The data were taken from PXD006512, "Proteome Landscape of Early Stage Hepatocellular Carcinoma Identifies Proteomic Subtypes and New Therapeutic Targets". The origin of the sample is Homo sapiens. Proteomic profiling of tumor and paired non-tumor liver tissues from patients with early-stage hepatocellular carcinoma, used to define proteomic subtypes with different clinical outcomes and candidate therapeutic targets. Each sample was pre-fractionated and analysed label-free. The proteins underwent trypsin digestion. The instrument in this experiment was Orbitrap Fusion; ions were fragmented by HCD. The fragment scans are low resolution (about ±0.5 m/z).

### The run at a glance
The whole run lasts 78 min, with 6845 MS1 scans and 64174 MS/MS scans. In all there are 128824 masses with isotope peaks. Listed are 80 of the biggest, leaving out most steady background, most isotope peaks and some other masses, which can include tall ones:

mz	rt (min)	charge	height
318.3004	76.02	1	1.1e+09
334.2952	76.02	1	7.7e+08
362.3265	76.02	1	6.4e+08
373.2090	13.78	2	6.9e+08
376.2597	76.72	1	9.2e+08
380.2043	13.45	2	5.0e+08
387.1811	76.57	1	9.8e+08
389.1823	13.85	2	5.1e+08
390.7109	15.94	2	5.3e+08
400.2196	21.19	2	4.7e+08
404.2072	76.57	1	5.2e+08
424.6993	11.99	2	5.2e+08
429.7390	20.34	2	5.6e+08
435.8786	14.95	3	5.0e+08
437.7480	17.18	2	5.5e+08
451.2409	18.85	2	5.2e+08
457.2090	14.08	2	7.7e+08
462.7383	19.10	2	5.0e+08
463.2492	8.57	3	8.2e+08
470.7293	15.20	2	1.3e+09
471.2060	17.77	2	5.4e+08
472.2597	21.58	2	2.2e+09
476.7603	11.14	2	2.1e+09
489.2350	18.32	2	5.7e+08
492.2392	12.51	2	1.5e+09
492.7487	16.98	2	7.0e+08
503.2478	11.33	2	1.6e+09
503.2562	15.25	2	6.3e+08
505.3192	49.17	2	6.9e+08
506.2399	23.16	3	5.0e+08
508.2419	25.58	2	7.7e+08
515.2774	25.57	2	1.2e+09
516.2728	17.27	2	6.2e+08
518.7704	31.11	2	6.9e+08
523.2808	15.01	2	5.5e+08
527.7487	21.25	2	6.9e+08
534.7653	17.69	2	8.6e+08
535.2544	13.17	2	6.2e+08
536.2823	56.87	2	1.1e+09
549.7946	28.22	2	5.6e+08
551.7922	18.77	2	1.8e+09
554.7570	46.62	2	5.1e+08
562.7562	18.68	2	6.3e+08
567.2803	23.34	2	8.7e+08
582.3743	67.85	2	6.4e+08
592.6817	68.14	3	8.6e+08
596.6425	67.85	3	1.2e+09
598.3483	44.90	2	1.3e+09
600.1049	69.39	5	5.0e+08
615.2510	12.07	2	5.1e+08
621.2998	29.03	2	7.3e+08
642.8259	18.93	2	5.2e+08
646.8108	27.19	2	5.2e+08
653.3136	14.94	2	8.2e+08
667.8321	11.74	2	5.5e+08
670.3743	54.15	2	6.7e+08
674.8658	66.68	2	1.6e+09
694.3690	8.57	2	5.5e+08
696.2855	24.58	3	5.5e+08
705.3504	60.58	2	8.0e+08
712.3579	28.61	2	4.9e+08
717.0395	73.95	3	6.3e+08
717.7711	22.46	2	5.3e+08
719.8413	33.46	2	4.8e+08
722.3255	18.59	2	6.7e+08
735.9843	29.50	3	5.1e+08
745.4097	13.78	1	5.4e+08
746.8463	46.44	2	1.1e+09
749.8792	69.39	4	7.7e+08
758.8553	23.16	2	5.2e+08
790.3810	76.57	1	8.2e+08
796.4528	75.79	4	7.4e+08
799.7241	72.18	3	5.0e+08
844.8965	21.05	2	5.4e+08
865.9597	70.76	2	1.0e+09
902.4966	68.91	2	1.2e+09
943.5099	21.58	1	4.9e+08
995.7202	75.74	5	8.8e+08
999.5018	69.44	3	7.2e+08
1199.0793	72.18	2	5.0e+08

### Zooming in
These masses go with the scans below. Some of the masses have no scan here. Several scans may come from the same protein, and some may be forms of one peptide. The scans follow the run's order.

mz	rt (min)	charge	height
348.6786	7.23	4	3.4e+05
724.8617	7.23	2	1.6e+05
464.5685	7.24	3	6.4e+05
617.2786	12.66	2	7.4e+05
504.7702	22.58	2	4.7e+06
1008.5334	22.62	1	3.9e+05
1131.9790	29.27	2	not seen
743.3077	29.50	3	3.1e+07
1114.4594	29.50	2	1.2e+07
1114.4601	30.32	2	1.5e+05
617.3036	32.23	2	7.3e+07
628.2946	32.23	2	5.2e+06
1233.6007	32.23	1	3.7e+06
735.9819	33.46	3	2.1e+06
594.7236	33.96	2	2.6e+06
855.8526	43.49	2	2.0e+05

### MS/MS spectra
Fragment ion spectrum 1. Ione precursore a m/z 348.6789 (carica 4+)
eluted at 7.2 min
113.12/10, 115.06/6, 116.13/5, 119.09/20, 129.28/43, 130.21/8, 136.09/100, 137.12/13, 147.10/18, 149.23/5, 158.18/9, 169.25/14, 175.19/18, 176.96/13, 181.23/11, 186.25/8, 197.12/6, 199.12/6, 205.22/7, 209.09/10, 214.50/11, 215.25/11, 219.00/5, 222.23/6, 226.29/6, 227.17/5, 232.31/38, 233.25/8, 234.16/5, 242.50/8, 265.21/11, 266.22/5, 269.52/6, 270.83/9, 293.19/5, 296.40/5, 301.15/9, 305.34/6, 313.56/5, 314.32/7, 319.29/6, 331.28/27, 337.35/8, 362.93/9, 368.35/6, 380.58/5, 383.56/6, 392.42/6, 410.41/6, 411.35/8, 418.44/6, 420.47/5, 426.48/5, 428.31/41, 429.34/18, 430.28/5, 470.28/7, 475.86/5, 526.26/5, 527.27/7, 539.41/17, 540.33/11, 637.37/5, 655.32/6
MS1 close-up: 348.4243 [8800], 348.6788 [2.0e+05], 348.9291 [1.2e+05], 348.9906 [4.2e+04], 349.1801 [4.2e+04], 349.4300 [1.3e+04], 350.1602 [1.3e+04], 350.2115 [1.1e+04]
Marked peaks: 175.19 y1 +R; 232.31 y2 +G; 331.28 y3 +V; 428.31 y4 +P; 293.19 b2 +YE; 158.18 y1-NH3; 539.41 y5-NH3; 265.21 a2; 136.09 imm Y
Sequence: YEDKDGKQPVGR, confident, 99%
From: Aflatoxin B1 aldehyde reductase member 4 (AKR7L, Q8NHP1) (or a close relative)

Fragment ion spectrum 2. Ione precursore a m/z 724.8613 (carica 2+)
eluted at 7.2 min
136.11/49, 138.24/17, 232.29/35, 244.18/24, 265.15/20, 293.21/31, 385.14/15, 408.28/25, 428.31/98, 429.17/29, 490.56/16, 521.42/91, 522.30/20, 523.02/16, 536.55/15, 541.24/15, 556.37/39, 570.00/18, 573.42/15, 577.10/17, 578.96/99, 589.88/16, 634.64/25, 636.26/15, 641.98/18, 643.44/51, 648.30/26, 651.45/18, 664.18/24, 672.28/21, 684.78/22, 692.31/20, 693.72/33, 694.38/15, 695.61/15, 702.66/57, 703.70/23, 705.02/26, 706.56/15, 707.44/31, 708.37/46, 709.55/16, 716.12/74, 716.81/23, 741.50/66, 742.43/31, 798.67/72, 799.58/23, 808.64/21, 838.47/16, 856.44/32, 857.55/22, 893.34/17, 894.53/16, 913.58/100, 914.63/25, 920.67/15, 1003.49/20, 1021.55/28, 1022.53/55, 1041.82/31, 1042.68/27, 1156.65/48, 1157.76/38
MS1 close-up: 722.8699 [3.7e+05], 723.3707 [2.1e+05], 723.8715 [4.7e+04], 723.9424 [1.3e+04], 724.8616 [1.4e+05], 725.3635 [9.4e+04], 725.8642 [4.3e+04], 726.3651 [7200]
Against scan 1, the neutral mass is about 57.02 Da heavier. Recurring here: scan 1's b2, y2 and y4.
Marked peaks: 232.29 y2 +GR; 428.31 y4 +PV; 556.37 y5 +Q; 741.50 y6 +K(cam); 798.67 y7 +G; 913.58 y8 +D; 1041.82 y9 +K; 521.42 y9++; 1156.65 y10 +D; 578.96 y10++; 643.44 y11++ +E; 293.21 b2 +YE; 408.28 b3 +D; 651.45 b5 +KD; 708.37 b6 +G; 893.34 b7 +K(cam); 1021.55 b8 +Q; 1003.49 b8-H2O; 265.15 a2; 716.12 parent-H2O++; 429.17 y4 iso1; 709.55 b6 iso1; 742.43 y6 iso1; 799.58 y7 iso1; 914.63 y8 iso1; 1157.76 y10 iso1
Sequence: YEDKDGK(cam)QPVGR, tentative, 60%; alternatively YEDK(cam)DGKQPVGR, doubtful, 15%
From: Aflatoxin B1 aldehyde reductase member 4 (AKR7L, Q8NHP1) (or a close relative), if the peptide is right

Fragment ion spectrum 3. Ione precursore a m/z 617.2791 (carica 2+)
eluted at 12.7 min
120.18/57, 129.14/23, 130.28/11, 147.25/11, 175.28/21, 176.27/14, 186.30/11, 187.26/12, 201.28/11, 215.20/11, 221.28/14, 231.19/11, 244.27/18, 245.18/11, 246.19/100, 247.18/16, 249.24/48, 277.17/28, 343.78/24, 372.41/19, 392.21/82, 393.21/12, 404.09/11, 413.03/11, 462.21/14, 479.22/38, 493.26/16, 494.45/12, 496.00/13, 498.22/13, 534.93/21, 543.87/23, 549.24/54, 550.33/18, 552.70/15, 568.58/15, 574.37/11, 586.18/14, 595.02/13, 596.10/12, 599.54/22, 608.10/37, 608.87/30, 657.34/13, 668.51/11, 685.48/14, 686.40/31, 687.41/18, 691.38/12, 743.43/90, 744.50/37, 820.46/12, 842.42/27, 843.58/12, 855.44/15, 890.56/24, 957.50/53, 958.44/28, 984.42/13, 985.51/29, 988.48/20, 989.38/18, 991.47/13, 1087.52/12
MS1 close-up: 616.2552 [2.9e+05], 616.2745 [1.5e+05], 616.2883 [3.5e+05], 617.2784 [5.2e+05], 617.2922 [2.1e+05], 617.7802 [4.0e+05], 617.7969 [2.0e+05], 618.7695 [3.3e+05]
Marked peaks: 175.28 y1 +R; 246.19 y2 +A; 462.21 y4 +TD; 549.24 y5 +S; 686.40 y6 +H; 743.43 y7 +G; 372.41 y7++; 842.42 y8 +V; 957.50 y9 +D; 479.22 y9++; 543.87 y10++ +E; 277.17 b2 +FE; 392.21 b3 +D; 685.48 b6 +VGH; 988.48 b9 +STD; 855.44 b8-H2O; 249.24 a2; 657.34 a6; 608.10 parent-H2O++; 393.21 b3 iso1; 550.33 y5 iso1; 687.41 y6 iso1; 744.50 y7 iso1; 843.58 y8 iso1; 958.44 y9 iso1
Sequence: FEDVGHSTDAR, confident, 99%
From: Cytochrome b5 (CYB5A, P00167)

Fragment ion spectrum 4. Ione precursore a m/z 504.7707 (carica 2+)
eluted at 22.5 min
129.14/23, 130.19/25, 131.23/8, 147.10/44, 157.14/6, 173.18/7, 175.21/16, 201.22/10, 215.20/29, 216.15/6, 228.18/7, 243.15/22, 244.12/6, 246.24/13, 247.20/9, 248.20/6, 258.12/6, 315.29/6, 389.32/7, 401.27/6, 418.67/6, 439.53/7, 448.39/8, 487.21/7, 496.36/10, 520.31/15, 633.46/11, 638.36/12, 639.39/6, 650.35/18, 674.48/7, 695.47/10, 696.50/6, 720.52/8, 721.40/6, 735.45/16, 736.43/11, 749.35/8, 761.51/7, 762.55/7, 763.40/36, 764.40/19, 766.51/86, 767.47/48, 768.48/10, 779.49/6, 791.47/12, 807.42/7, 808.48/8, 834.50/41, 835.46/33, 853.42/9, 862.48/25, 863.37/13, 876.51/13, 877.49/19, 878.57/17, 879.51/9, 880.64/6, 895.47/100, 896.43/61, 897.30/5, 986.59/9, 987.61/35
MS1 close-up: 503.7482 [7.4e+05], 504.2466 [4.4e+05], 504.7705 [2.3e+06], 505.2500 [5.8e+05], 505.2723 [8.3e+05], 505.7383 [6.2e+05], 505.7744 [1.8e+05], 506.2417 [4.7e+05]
Marked peaks: 147.10 y1 +K; 246.24 y2 +V; 695.47 y6; 766.51 y7 +A; 895.47 y8 +E; 448.39 y8++; 243.15 b2 +IE; 650.35 b6; 763.40 b7 +L; 862.48 b8 +V; 129.14 y1-H2O; 130.19 y1-NH3; 228.18 y2-H2O; 749.35 y7-NH3; 877.49 y8-H2O; 215.20 a2; 735.45 a7; 764.40 b7 iso1; 767.47 y7 iso1; 863.37 b8 iso1; 896.43 y8 iso1
Sequence: IEANEALVK and a sodium ion in place of a proton (+21.982 Da), position not fixed by the fragments, fairly confident, 90%
From: ATP synthase F(1) complex subunit delta, mitochondrial (ATP5F1D, P30049)

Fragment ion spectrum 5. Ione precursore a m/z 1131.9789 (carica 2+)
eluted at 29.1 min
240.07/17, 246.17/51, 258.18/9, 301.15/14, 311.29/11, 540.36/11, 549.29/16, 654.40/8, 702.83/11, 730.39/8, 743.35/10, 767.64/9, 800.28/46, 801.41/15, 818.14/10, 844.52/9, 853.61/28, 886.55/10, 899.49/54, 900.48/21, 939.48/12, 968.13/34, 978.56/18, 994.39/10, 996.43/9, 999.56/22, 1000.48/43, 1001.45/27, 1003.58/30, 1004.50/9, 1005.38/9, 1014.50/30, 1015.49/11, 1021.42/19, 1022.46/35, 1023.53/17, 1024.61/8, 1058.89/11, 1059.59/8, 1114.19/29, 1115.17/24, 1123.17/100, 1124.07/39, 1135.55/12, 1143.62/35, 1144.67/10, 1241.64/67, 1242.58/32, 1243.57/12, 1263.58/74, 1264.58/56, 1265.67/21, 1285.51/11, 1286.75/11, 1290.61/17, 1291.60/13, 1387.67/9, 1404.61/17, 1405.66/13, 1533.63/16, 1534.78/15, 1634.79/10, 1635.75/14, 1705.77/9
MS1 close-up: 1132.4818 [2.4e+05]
Marked peaks: 246.17 y2 +AR; 549.29 y5 +STD; 743.35 y6 +H(cam); 800.28 y7 +G; 899.49 y8 +V; 1014.50 y9 +D; 1143.62 y10 +E; 1290.61 y11 +F; 1404.61 y12 +N; 702.83 y12++; 1533.63 y13 +E; 767.64 y13++; 1634.79 y14 +T; 818.14 y14++; 1705.77 y15 +A; 853.61 y15++; 939.48 y17++ +GD; 968.13 y18++ +G; 1003.58 y19++ +A; 258.18 b2 +EQ; 730.39 b8; 996.43 y9-H2O; 1387.67 y12-NH3; 844.52 y15-H2O++; 240.07 b2-H2O; 311.29 b3-H2O; 540.36 b6-H2O; 301.15 a3; 1123.17 parent-H2O++; 801.41 y7 iso1; 900.48 y8 iso1; 1015.49 y9 iso1; 1144.67 y10 iso1; 1291.60 y11 iso1; 1405.66 y12 iso1; 1534.78 y13 iso1
Sequence: EQAGGDATENFEDVGH(cam)STDAR, fairly confident, 90%
From: Cytochrome b5 (CYB5A, P00167)

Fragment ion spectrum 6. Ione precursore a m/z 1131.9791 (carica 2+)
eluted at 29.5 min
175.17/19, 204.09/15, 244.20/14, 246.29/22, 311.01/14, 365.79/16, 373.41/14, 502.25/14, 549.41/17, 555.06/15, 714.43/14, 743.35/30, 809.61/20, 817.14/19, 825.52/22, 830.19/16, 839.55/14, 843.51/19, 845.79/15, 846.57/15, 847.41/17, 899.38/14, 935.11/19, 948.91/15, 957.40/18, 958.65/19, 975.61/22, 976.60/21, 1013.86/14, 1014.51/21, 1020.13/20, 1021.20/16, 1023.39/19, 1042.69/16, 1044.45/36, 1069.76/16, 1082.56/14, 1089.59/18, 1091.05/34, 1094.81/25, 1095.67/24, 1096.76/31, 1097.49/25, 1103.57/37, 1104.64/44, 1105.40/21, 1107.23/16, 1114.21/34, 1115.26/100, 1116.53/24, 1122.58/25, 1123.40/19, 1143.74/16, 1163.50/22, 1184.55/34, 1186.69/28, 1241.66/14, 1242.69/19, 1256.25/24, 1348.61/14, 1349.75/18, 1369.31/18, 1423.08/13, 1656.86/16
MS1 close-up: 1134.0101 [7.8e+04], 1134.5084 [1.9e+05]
Marked peaks: 175.17 y1 +R; 246.29 y2 +A; 549.41 y5 +STD; 743.35 y6 +H(cam); 899.38 y8 +VG; 1014.51 y9 +D; 1143.74 y10 +E; 311.01 b3-H2O; 1103.57 b11-NH3
Sequence: EQAGGDATENFEDVGH(cam)STDAR, doubtful, 35%
From: Cytochrome b5 (CYB5A, P00167), if the peptide is right

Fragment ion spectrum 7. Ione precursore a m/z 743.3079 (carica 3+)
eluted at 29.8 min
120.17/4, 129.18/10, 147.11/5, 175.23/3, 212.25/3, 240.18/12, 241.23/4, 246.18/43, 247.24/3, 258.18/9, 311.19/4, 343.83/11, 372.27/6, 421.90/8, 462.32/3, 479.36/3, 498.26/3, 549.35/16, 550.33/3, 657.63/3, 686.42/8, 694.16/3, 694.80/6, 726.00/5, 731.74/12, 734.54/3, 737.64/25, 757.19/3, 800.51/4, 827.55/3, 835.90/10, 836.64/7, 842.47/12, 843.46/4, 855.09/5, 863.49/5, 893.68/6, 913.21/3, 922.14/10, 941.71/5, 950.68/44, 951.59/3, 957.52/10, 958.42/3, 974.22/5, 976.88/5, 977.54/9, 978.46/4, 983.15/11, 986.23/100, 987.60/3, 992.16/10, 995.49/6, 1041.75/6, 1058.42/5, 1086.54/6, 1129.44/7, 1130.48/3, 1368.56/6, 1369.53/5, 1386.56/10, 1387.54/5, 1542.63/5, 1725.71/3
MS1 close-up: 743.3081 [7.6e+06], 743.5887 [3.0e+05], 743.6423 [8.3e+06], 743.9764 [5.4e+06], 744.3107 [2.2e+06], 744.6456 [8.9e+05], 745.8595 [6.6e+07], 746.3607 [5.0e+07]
Against scan 5, the neutral mass is about 35.04 Da lighter. Recurring here: that scan's b2, y2 and y5. Shifted by that mass, divided by the ion's charge: scan 5's y14++ to 800.51, y15++ to 835.90, y17++ to 922.14, y18++ to 950.68, y19++ to 986.23.
Marked peaks: 175.23 y1 +R; 246.18 y2 +A; 462.32 y4 +TD; 549.35 y5 +S; 686.42 y6 +H; 343.83 y6++; 372.27 y7++ +G; 842.47 y8 +V; 421.90 y8++; 957.52 y9 +D; 479.36 y9++; 1086.54 y10 +E; 800.51 y14++; 835.90 y15++ +A; 893.68 y16++ +D; 922.14 y17++ +G; 950.68 y18++ +G; 986.23 y19++ +A; 258.18 b2 +EQ; 995.49 b10; 498.26 b10++; 1386.56 b13 +FED; 1542.63 b15 +VG; 992.16 b19++; 240.18 b2-H2O; 311.19 b3-H2O; 1368.56 b13-H2O; 734.54 b14-H2O++; 983.15 b19-H2O++; 737.64 parent-H2O+++; 120.17 imm F; 550.33 y5 iso1; 843.46 y8 iso1; 958.42 y9 iso1; 1387.54 b13 iso1
Sequence: EQAGGDATENFEDVGHSTDAR with a sodium ion in place of a proton (+21.982 Da) (unlocalised), fairly confident, 90%
From: Cytochrome b5 (CYB5A, P00167)

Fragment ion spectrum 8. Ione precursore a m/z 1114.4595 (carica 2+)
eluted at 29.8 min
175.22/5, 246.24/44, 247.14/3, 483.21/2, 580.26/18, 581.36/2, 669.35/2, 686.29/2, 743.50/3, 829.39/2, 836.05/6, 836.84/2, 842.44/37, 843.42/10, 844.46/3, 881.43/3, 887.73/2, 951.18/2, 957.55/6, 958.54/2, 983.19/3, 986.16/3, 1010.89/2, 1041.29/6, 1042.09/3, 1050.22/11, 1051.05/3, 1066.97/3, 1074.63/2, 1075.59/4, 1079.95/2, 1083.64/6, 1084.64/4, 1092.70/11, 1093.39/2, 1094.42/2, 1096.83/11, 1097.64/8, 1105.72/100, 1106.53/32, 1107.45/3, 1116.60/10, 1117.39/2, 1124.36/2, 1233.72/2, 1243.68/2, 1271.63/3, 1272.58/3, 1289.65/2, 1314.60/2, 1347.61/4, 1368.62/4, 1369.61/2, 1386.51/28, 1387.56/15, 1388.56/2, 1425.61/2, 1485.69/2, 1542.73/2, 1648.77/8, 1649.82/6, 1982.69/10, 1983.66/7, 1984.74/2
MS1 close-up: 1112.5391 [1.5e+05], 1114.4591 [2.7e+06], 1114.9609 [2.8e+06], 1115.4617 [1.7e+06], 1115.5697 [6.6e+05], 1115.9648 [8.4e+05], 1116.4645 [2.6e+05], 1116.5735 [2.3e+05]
Same neutral mass as scan 7, in a different charge state and at about the same time. A modification may sit on another residue here, which would move the fragments between the two sites. The peaks in common include that scan's b13, b15, y1, y2, y6, y8, y9 and y19++.
Marked peaks: 175.22 y1 +R; 246.24 y2 +A; 686.29 y6; 743.50 y7 +G; 842.44 y8 +V; 957.55 y9 +D; 1347.61 y12 +NFE; 1648.77 y15 +ATE; 986.16 y19++; 1050.22 y20++ +Q; 580.26 b6; 881.43 b9 +ATE; 1271.63 b12 +NFE; 1386.51 b13 +D; 1485.69 b14 +V; 1542.73 b15 +G; 1982.69 b19; 669.35 y6-NH3; 1368.62 b13-H2O; 1105.72 parent-H2O++; 581.36 b6 iso1; 843.42 y8 iso1; 958.54 y9 iso1; 1272.58 b12 iso1; 1387.56 b13 iso1; 1649.82 y15 iso1; 1983.66 b19 iso1
Sequence: EQAGGDATENFEDVGHSTDAR with a sodium ion in place of a proton (+21.982 Da) (unlocalised), fairly confident, 90%
From: Cytochrome b5 (CYB5A, P00167)

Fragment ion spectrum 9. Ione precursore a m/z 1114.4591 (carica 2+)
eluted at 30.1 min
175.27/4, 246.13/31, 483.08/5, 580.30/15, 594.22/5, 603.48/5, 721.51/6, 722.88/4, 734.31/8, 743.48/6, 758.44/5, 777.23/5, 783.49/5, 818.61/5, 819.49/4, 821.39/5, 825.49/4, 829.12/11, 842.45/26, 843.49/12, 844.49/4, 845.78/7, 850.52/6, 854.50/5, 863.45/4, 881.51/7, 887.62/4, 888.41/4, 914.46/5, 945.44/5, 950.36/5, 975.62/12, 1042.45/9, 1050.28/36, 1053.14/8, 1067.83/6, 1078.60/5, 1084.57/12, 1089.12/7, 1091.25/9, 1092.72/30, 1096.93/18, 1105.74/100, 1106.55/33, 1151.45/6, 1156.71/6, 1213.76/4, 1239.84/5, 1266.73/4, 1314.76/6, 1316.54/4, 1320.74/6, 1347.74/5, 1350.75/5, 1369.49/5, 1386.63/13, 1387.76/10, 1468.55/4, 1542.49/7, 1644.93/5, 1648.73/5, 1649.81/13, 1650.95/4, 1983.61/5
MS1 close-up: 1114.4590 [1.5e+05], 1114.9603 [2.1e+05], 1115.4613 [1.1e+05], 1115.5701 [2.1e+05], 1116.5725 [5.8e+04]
Marked peaks: no assignments
Sequence: unassigned

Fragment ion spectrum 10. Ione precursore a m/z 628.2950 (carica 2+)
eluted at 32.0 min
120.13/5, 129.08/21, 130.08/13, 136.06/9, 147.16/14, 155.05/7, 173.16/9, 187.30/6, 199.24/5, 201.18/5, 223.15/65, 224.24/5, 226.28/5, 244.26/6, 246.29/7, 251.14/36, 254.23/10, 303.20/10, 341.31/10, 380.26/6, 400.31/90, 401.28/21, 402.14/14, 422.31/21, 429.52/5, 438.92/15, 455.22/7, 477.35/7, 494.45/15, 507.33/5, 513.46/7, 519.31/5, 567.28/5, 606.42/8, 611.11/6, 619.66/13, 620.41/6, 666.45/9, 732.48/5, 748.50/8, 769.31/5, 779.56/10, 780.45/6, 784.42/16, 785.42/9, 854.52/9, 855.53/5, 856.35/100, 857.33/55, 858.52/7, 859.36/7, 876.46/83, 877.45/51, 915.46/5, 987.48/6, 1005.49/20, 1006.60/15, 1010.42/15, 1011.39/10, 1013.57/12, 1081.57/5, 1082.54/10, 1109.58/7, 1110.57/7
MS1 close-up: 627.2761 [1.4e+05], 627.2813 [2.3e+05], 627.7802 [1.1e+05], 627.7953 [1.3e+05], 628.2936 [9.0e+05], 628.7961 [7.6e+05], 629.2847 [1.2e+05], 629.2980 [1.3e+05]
Marked peaks: 147.16 y1 +K; 246.29 y2 +V; 303.20 y3 +G; 400.31 y4 +P; 666.45 y6 +E(na)D; 779.56 y7 +L; 876.46 y8 +P; 438.92 y8++; 1005.49 y9 +E; 251.14 b2 +SY; 380.26 b3 +E; 477.35 b4 +P; 856.35 b7 +LE(na)D; 1010.42 b9 +PG; 1109.58 b10 +V; 129.08 y1-H2O; 859.36 y8-NH3; 987.48 y9-H2O; 494.45 y9-H2O++; 223.15 a2; 1081.57 a10; 136.06 imm Y; 401.28 y4 iso1; 780.45 y7 iso1; 857.33 b7 iso1; 877.45 y8 iso1; 1006.60 y9 iso1; 1011.39 b9 iso1
Sequence: SYEPLEDPGVK with a sodium ion in place of a proton (+21.982 Da) (unlocalised), fairly confident, 90%
From: Transaldolase (TALDO1, P37837)

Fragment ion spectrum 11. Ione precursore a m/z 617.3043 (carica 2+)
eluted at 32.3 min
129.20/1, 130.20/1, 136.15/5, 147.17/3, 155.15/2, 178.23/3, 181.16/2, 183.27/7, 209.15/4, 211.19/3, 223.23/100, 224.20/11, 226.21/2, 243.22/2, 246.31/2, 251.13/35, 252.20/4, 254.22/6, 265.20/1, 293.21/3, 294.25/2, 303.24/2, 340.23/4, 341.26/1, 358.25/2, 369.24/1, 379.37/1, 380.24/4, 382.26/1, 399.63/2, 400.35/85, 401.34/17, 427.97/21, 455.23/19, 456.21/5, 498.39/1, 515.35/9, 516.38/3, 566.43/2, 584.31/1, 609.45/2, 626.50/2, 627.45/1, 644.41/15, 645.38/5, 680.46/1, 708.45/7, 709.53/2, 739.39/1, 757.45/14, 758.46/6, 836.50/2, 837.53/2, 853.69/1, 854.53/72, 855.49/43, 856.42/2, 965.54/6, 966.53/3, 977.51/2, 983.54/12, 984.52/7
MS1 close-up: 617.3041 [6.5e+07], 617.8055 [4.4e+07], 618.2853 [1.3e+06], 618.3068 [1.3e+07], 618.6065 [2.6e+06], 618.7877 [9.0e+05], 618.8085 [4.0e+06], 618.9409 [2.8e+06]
Relative to scan 10, this peptide measures about 21.98 Da lighter. The peaks in common include that scan's b2, b3, y1, y3 and y4. Shifted by that mass, divided by the ion's charge: scan 10's y6 to 644.41, y7 to 757.45, y8 to 854.53, y8++ to 427.97, y9 to 983.54.
Marked peaks: 147.17 y1 +K; 303.24 y3 +GV; 400.35 y4 +P; 515.35 y5 +D; 644.41 y6 +E; 757.45 y7 +L; 854.53 y8 +P; 427.97 y8++; 983.54 y9 +E; 251.13 b2 +SY; 380.24 b3 +E; 836.50 y8-H2O; 965.54 y9-H2O; 223.23 a2; 136.15 imm Y; 401.34 y4 iso1; 516.38 y5 iso1; 645.38 y6 iso1; 758.46 y7 iso1; 855.49 y8 iso1; 984.52 y9 iso1
Sequence: SYEPLEDPGVK, confident, 99%
From: Transaldolase (TALDO1, P37837)

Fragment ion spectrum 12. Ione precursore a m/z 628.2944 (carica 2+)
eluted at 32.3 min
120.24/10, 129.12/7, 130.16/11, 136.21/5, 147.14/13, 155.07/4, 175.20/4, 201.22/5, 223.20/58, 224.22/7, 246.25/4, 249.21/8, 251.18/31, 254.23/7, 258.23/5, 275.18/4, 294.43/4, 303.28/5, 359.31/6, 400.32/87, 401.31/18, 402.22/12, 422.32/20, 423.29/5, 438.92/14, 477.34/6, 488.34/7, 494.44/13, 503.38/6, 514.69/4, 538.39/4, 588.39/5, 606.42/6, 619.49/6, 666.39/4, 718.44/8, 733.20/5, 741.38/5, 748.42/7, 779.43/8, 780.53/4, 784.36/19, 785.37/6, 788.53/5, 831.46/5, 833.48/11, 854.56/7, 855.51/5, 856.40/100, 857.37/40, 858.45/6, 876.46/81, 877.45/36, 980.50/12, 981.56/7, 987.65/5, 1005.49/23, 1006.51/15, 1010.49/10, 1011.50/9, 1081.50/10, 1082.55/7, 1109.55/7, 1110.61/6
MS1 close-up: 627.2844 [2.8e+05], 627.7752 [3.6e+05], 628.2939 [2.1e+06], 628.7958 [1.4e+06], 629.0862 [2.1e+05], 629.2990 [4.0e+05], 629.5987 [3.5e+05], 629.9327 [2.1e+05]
Marked peaks: no assignments
Sequence: no peptide assigned

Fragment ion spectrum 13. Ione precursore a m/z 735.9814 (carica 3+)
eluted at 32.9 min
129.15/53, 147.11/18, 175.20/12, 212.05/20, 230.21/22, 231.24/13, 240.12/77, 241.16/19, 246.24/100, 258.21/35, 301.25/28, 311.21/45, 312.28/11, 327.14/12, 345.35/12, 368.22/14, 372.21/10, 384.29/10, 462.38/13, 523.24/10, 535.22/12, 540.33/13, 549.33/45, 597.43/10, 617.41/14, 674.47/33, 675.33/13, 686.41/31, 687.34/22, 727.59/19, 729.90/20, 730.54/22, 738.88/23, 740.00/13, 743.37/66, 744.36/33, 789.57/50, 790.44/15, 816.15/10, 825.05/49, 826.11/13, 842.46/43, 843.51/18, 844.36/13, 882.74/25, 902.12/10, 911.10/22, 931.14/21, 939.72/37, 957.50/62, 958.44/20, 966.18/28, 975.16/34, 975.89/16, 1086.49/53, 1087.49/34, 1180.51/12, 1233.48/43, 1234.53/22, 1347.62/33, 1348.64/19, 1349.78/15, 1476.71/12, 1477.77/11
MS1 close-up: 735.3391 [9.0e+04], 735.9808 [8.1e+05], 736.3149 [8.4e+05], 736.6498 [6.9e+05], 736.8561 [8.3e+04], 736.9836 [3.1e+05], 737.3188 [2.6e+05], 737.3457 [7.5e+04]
Against scan 5, this peptide measures about 57.02 Da lighter. Recurring here: that scan's b2, y2 and y5. Moved by the same mass: scan 5's y6 to 686.41, y7 to 743.37, y8 to 842.46, y9 to 957.50, y10 to 1086.49.
Marked peaks: 175.20 y1 +R; 246.24 y2 +A; 462.38 y4 +TD; 549.33 y5 +S; 686.41 y6 +H; 743.37 y7 +G; 372.21 y7++; 842.46 y8 +V; 957.50 y9 +D; 1086.49 y10 +E; 1233.48 y11 +F; 617.41 y11++; 1347.62 y12 +N; 674.47 y12++; 1476.71 y13 +E; 738.88 y13++; 789.57 y14++ +T; 825.05 y15++ +A; 882.74 y16++ +D; 911.10 y17++ +G; 939.72 y18++ +G; 975.16 y19++ +A; 258.21 b2 +EQ; 816.15 y15-H2O++; 902.12 y17-H2O++; 966.18 y19-H2O++; 240.12 b2-H2O; 311.21 b3-H2O; 368.22 b4-H2O; 540.33 b6-H2O; 230.21 a2; 301.25 a3; 744.36 y7 iso1; 843.51 y8 iso1; 958.44 y9 iso1; 1087.49 y10 iso1; 1234.53 y11 iso1; 1348.64 y12 iso1; 1477.77 y13 iso1
Sequence: EQAGGDATENFEDVGHSTDAR, confident, 99%
From: Cytochrome b5 (CYB5A, P00167)

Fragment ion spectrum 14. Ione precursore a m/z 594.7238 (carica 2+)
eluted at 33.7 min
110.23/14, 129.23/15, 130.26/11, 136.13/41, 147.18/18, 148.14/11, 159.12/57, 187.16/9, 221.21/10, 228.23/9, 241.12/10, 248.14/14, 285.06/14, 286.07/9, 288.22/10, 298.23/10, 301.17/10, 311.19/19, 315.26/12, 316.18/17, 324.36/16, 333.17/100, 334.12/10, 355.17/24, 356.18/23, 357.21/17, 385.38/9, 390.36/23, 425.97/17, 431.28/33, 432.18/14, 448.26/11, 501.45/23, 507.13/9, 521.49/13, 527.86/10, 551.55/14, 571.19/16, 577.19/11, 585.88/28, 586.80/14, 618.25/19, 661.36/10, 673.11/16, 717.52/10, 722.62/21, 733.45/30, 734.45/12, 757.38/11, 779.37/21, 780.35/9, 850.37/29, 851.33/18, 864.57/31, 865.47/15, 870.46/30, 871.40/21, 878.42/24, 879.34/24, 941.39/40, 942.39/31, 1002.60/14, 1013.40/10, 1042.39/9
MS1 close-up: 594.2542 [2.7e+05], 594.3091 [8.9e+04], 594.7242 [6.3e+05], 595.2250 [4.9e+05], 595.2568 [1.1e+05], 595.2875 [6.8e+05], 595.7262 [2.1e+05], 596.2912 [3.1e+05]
Marked peaks: no assignments
Sequence: not identified

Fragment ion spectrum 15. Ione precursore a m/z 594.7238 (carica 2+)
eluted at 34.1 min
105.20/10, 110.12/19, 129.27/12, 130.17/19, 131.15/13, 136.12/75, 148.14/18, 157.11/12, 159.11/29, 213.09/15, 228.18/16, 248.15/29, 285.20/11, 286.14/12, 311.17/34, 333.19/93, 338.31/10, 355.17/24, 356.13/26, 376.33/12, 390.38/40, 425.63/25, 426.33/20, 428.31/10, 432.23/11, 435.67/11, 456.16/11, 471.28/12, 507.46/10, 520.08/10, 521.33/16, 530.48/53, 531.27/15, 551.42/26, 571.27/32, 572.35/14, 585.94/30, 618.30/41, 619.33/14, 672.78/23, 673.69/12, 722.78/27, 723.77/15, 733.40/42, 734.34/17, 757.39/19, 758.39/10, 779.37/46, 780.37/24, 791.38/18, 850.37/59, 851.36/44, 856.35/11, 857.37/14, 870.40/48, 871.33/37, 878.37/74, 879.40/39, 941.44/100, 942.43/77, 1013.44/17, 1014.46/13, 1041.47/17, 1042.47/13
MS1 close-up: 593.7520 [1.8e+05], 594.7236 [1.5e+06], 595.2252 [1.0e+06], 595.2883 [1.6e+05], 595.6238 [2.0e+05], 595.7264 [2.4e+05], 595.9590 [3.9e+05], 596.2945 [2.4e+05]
Marked peaks: no assignments
Sequence: unassigned

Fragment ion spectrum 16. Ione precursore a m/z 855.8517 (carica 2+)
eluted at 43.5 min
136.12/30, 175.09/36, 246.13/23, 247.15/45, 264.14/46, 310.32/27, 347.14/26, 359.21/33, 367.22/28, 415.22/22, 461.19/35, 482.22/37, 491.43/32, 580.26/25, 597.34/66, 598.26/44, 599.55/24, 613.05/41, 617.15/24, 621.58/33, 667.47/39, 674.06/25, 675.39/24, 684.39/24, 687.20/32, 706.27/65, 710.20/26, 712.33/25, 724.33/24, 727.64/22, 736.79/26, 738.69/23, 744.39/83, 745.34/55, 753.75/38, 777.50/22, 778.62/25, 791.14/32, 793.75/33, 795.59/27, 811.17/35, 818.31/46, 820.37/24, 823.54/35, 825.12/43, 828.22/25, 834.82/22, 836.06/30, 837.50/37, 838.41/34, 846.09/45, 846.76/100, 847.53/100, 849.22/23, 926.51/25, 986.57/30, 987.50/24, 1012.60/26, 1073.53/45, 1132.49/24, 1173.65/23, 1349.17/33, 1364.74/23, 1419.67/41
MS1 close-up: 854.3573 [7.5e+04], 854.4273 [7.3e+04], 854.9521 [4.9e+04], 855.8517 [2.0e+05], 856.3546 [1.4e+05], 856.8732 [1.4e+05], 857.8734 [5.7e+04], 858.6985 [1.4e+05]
Marked peaks: 310.32 y2 +YK; 367.22 y3 +G; 482.22 y4 +D; 597.34 y5 +N(deam); 744.39 y6 +F; 986.57 y8 +EI; 1073.53 y9 +S; 1419.67 y12 +ADC(cam); 710.20 y12++; 580.26 y5-NH3; 461.19 b4-NH3; 264.14 a2; 846.76 parent-H2O++; 136.12 imm Y
Sequence: QYADC(cam)SEIFN(deam)DGYK, confident, 99%
From: Fibrinogen-like protein 1 (FGL1, Q08830)

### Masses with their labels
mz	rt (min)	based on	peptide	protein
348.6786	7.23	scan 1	YEDKDGKQPVGR	AKR7L (or a close relative)
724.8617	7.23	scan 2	YEDKDGK(cam)QPVGR (uncertain)	AKR7L (or a close relative), if the peptide is right
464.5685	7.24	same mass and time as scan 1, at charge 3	YEDKDGKQPVGR	AKR7L (or a close relative)
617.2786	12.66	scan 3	FEDVGHSTDAR	CYB5A
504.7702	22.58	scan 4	IEANEALVK + a sodium ion in place of a proton (+21.982 Da) (site open)	ATP5F1D
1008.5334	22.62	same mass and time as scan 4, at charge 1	IEANEALVK, carrying a sodium ion in place of a proton (+21.982 Da) at an undetermined site	ATP5F1D
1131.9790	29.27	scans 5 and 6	EQAGGDATENFEDVGH(cam)STDAR	CYB5A
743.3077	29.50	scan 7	EQAGGDATENFEDVGHSTDAR, carrying a sodium ion in place of a proton (+21.982 Da) at an undetermined site	CYB5A
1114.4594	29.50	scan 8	EQAGGDATENFEDVGHSTDAR and a sodium ion in place of a proton (+21.982 Da), position not fixed by the fragments	CYB5A
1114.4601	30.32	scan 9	unassigned	-
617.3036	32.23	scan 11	SYEPLEDPGVK	TALDO1
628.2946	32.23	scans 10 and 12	SYEPLEDPGVK with a sodium ion in place of a proton (+21.982 Da) (unlocalised)	TALDO1
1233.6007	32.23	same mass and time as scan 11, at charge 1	SYEPLEDPGVK	TALDO1
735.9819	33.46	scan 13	EQAGGDATENFEDVGHSTDAR	CYB5A
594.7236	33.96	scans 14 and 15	unassigned	-
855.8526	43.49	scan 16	QYADC(cam)SEIFN(deam)DGYK	FGL1

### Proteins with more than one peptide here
- Scans 3, 5, 7, 8 and 13: 2 peptides of Cytochrome b5 (CYB5A, P00167). These scans cover residues 53-73 of its 134 residues. Scan 6 may belong here too.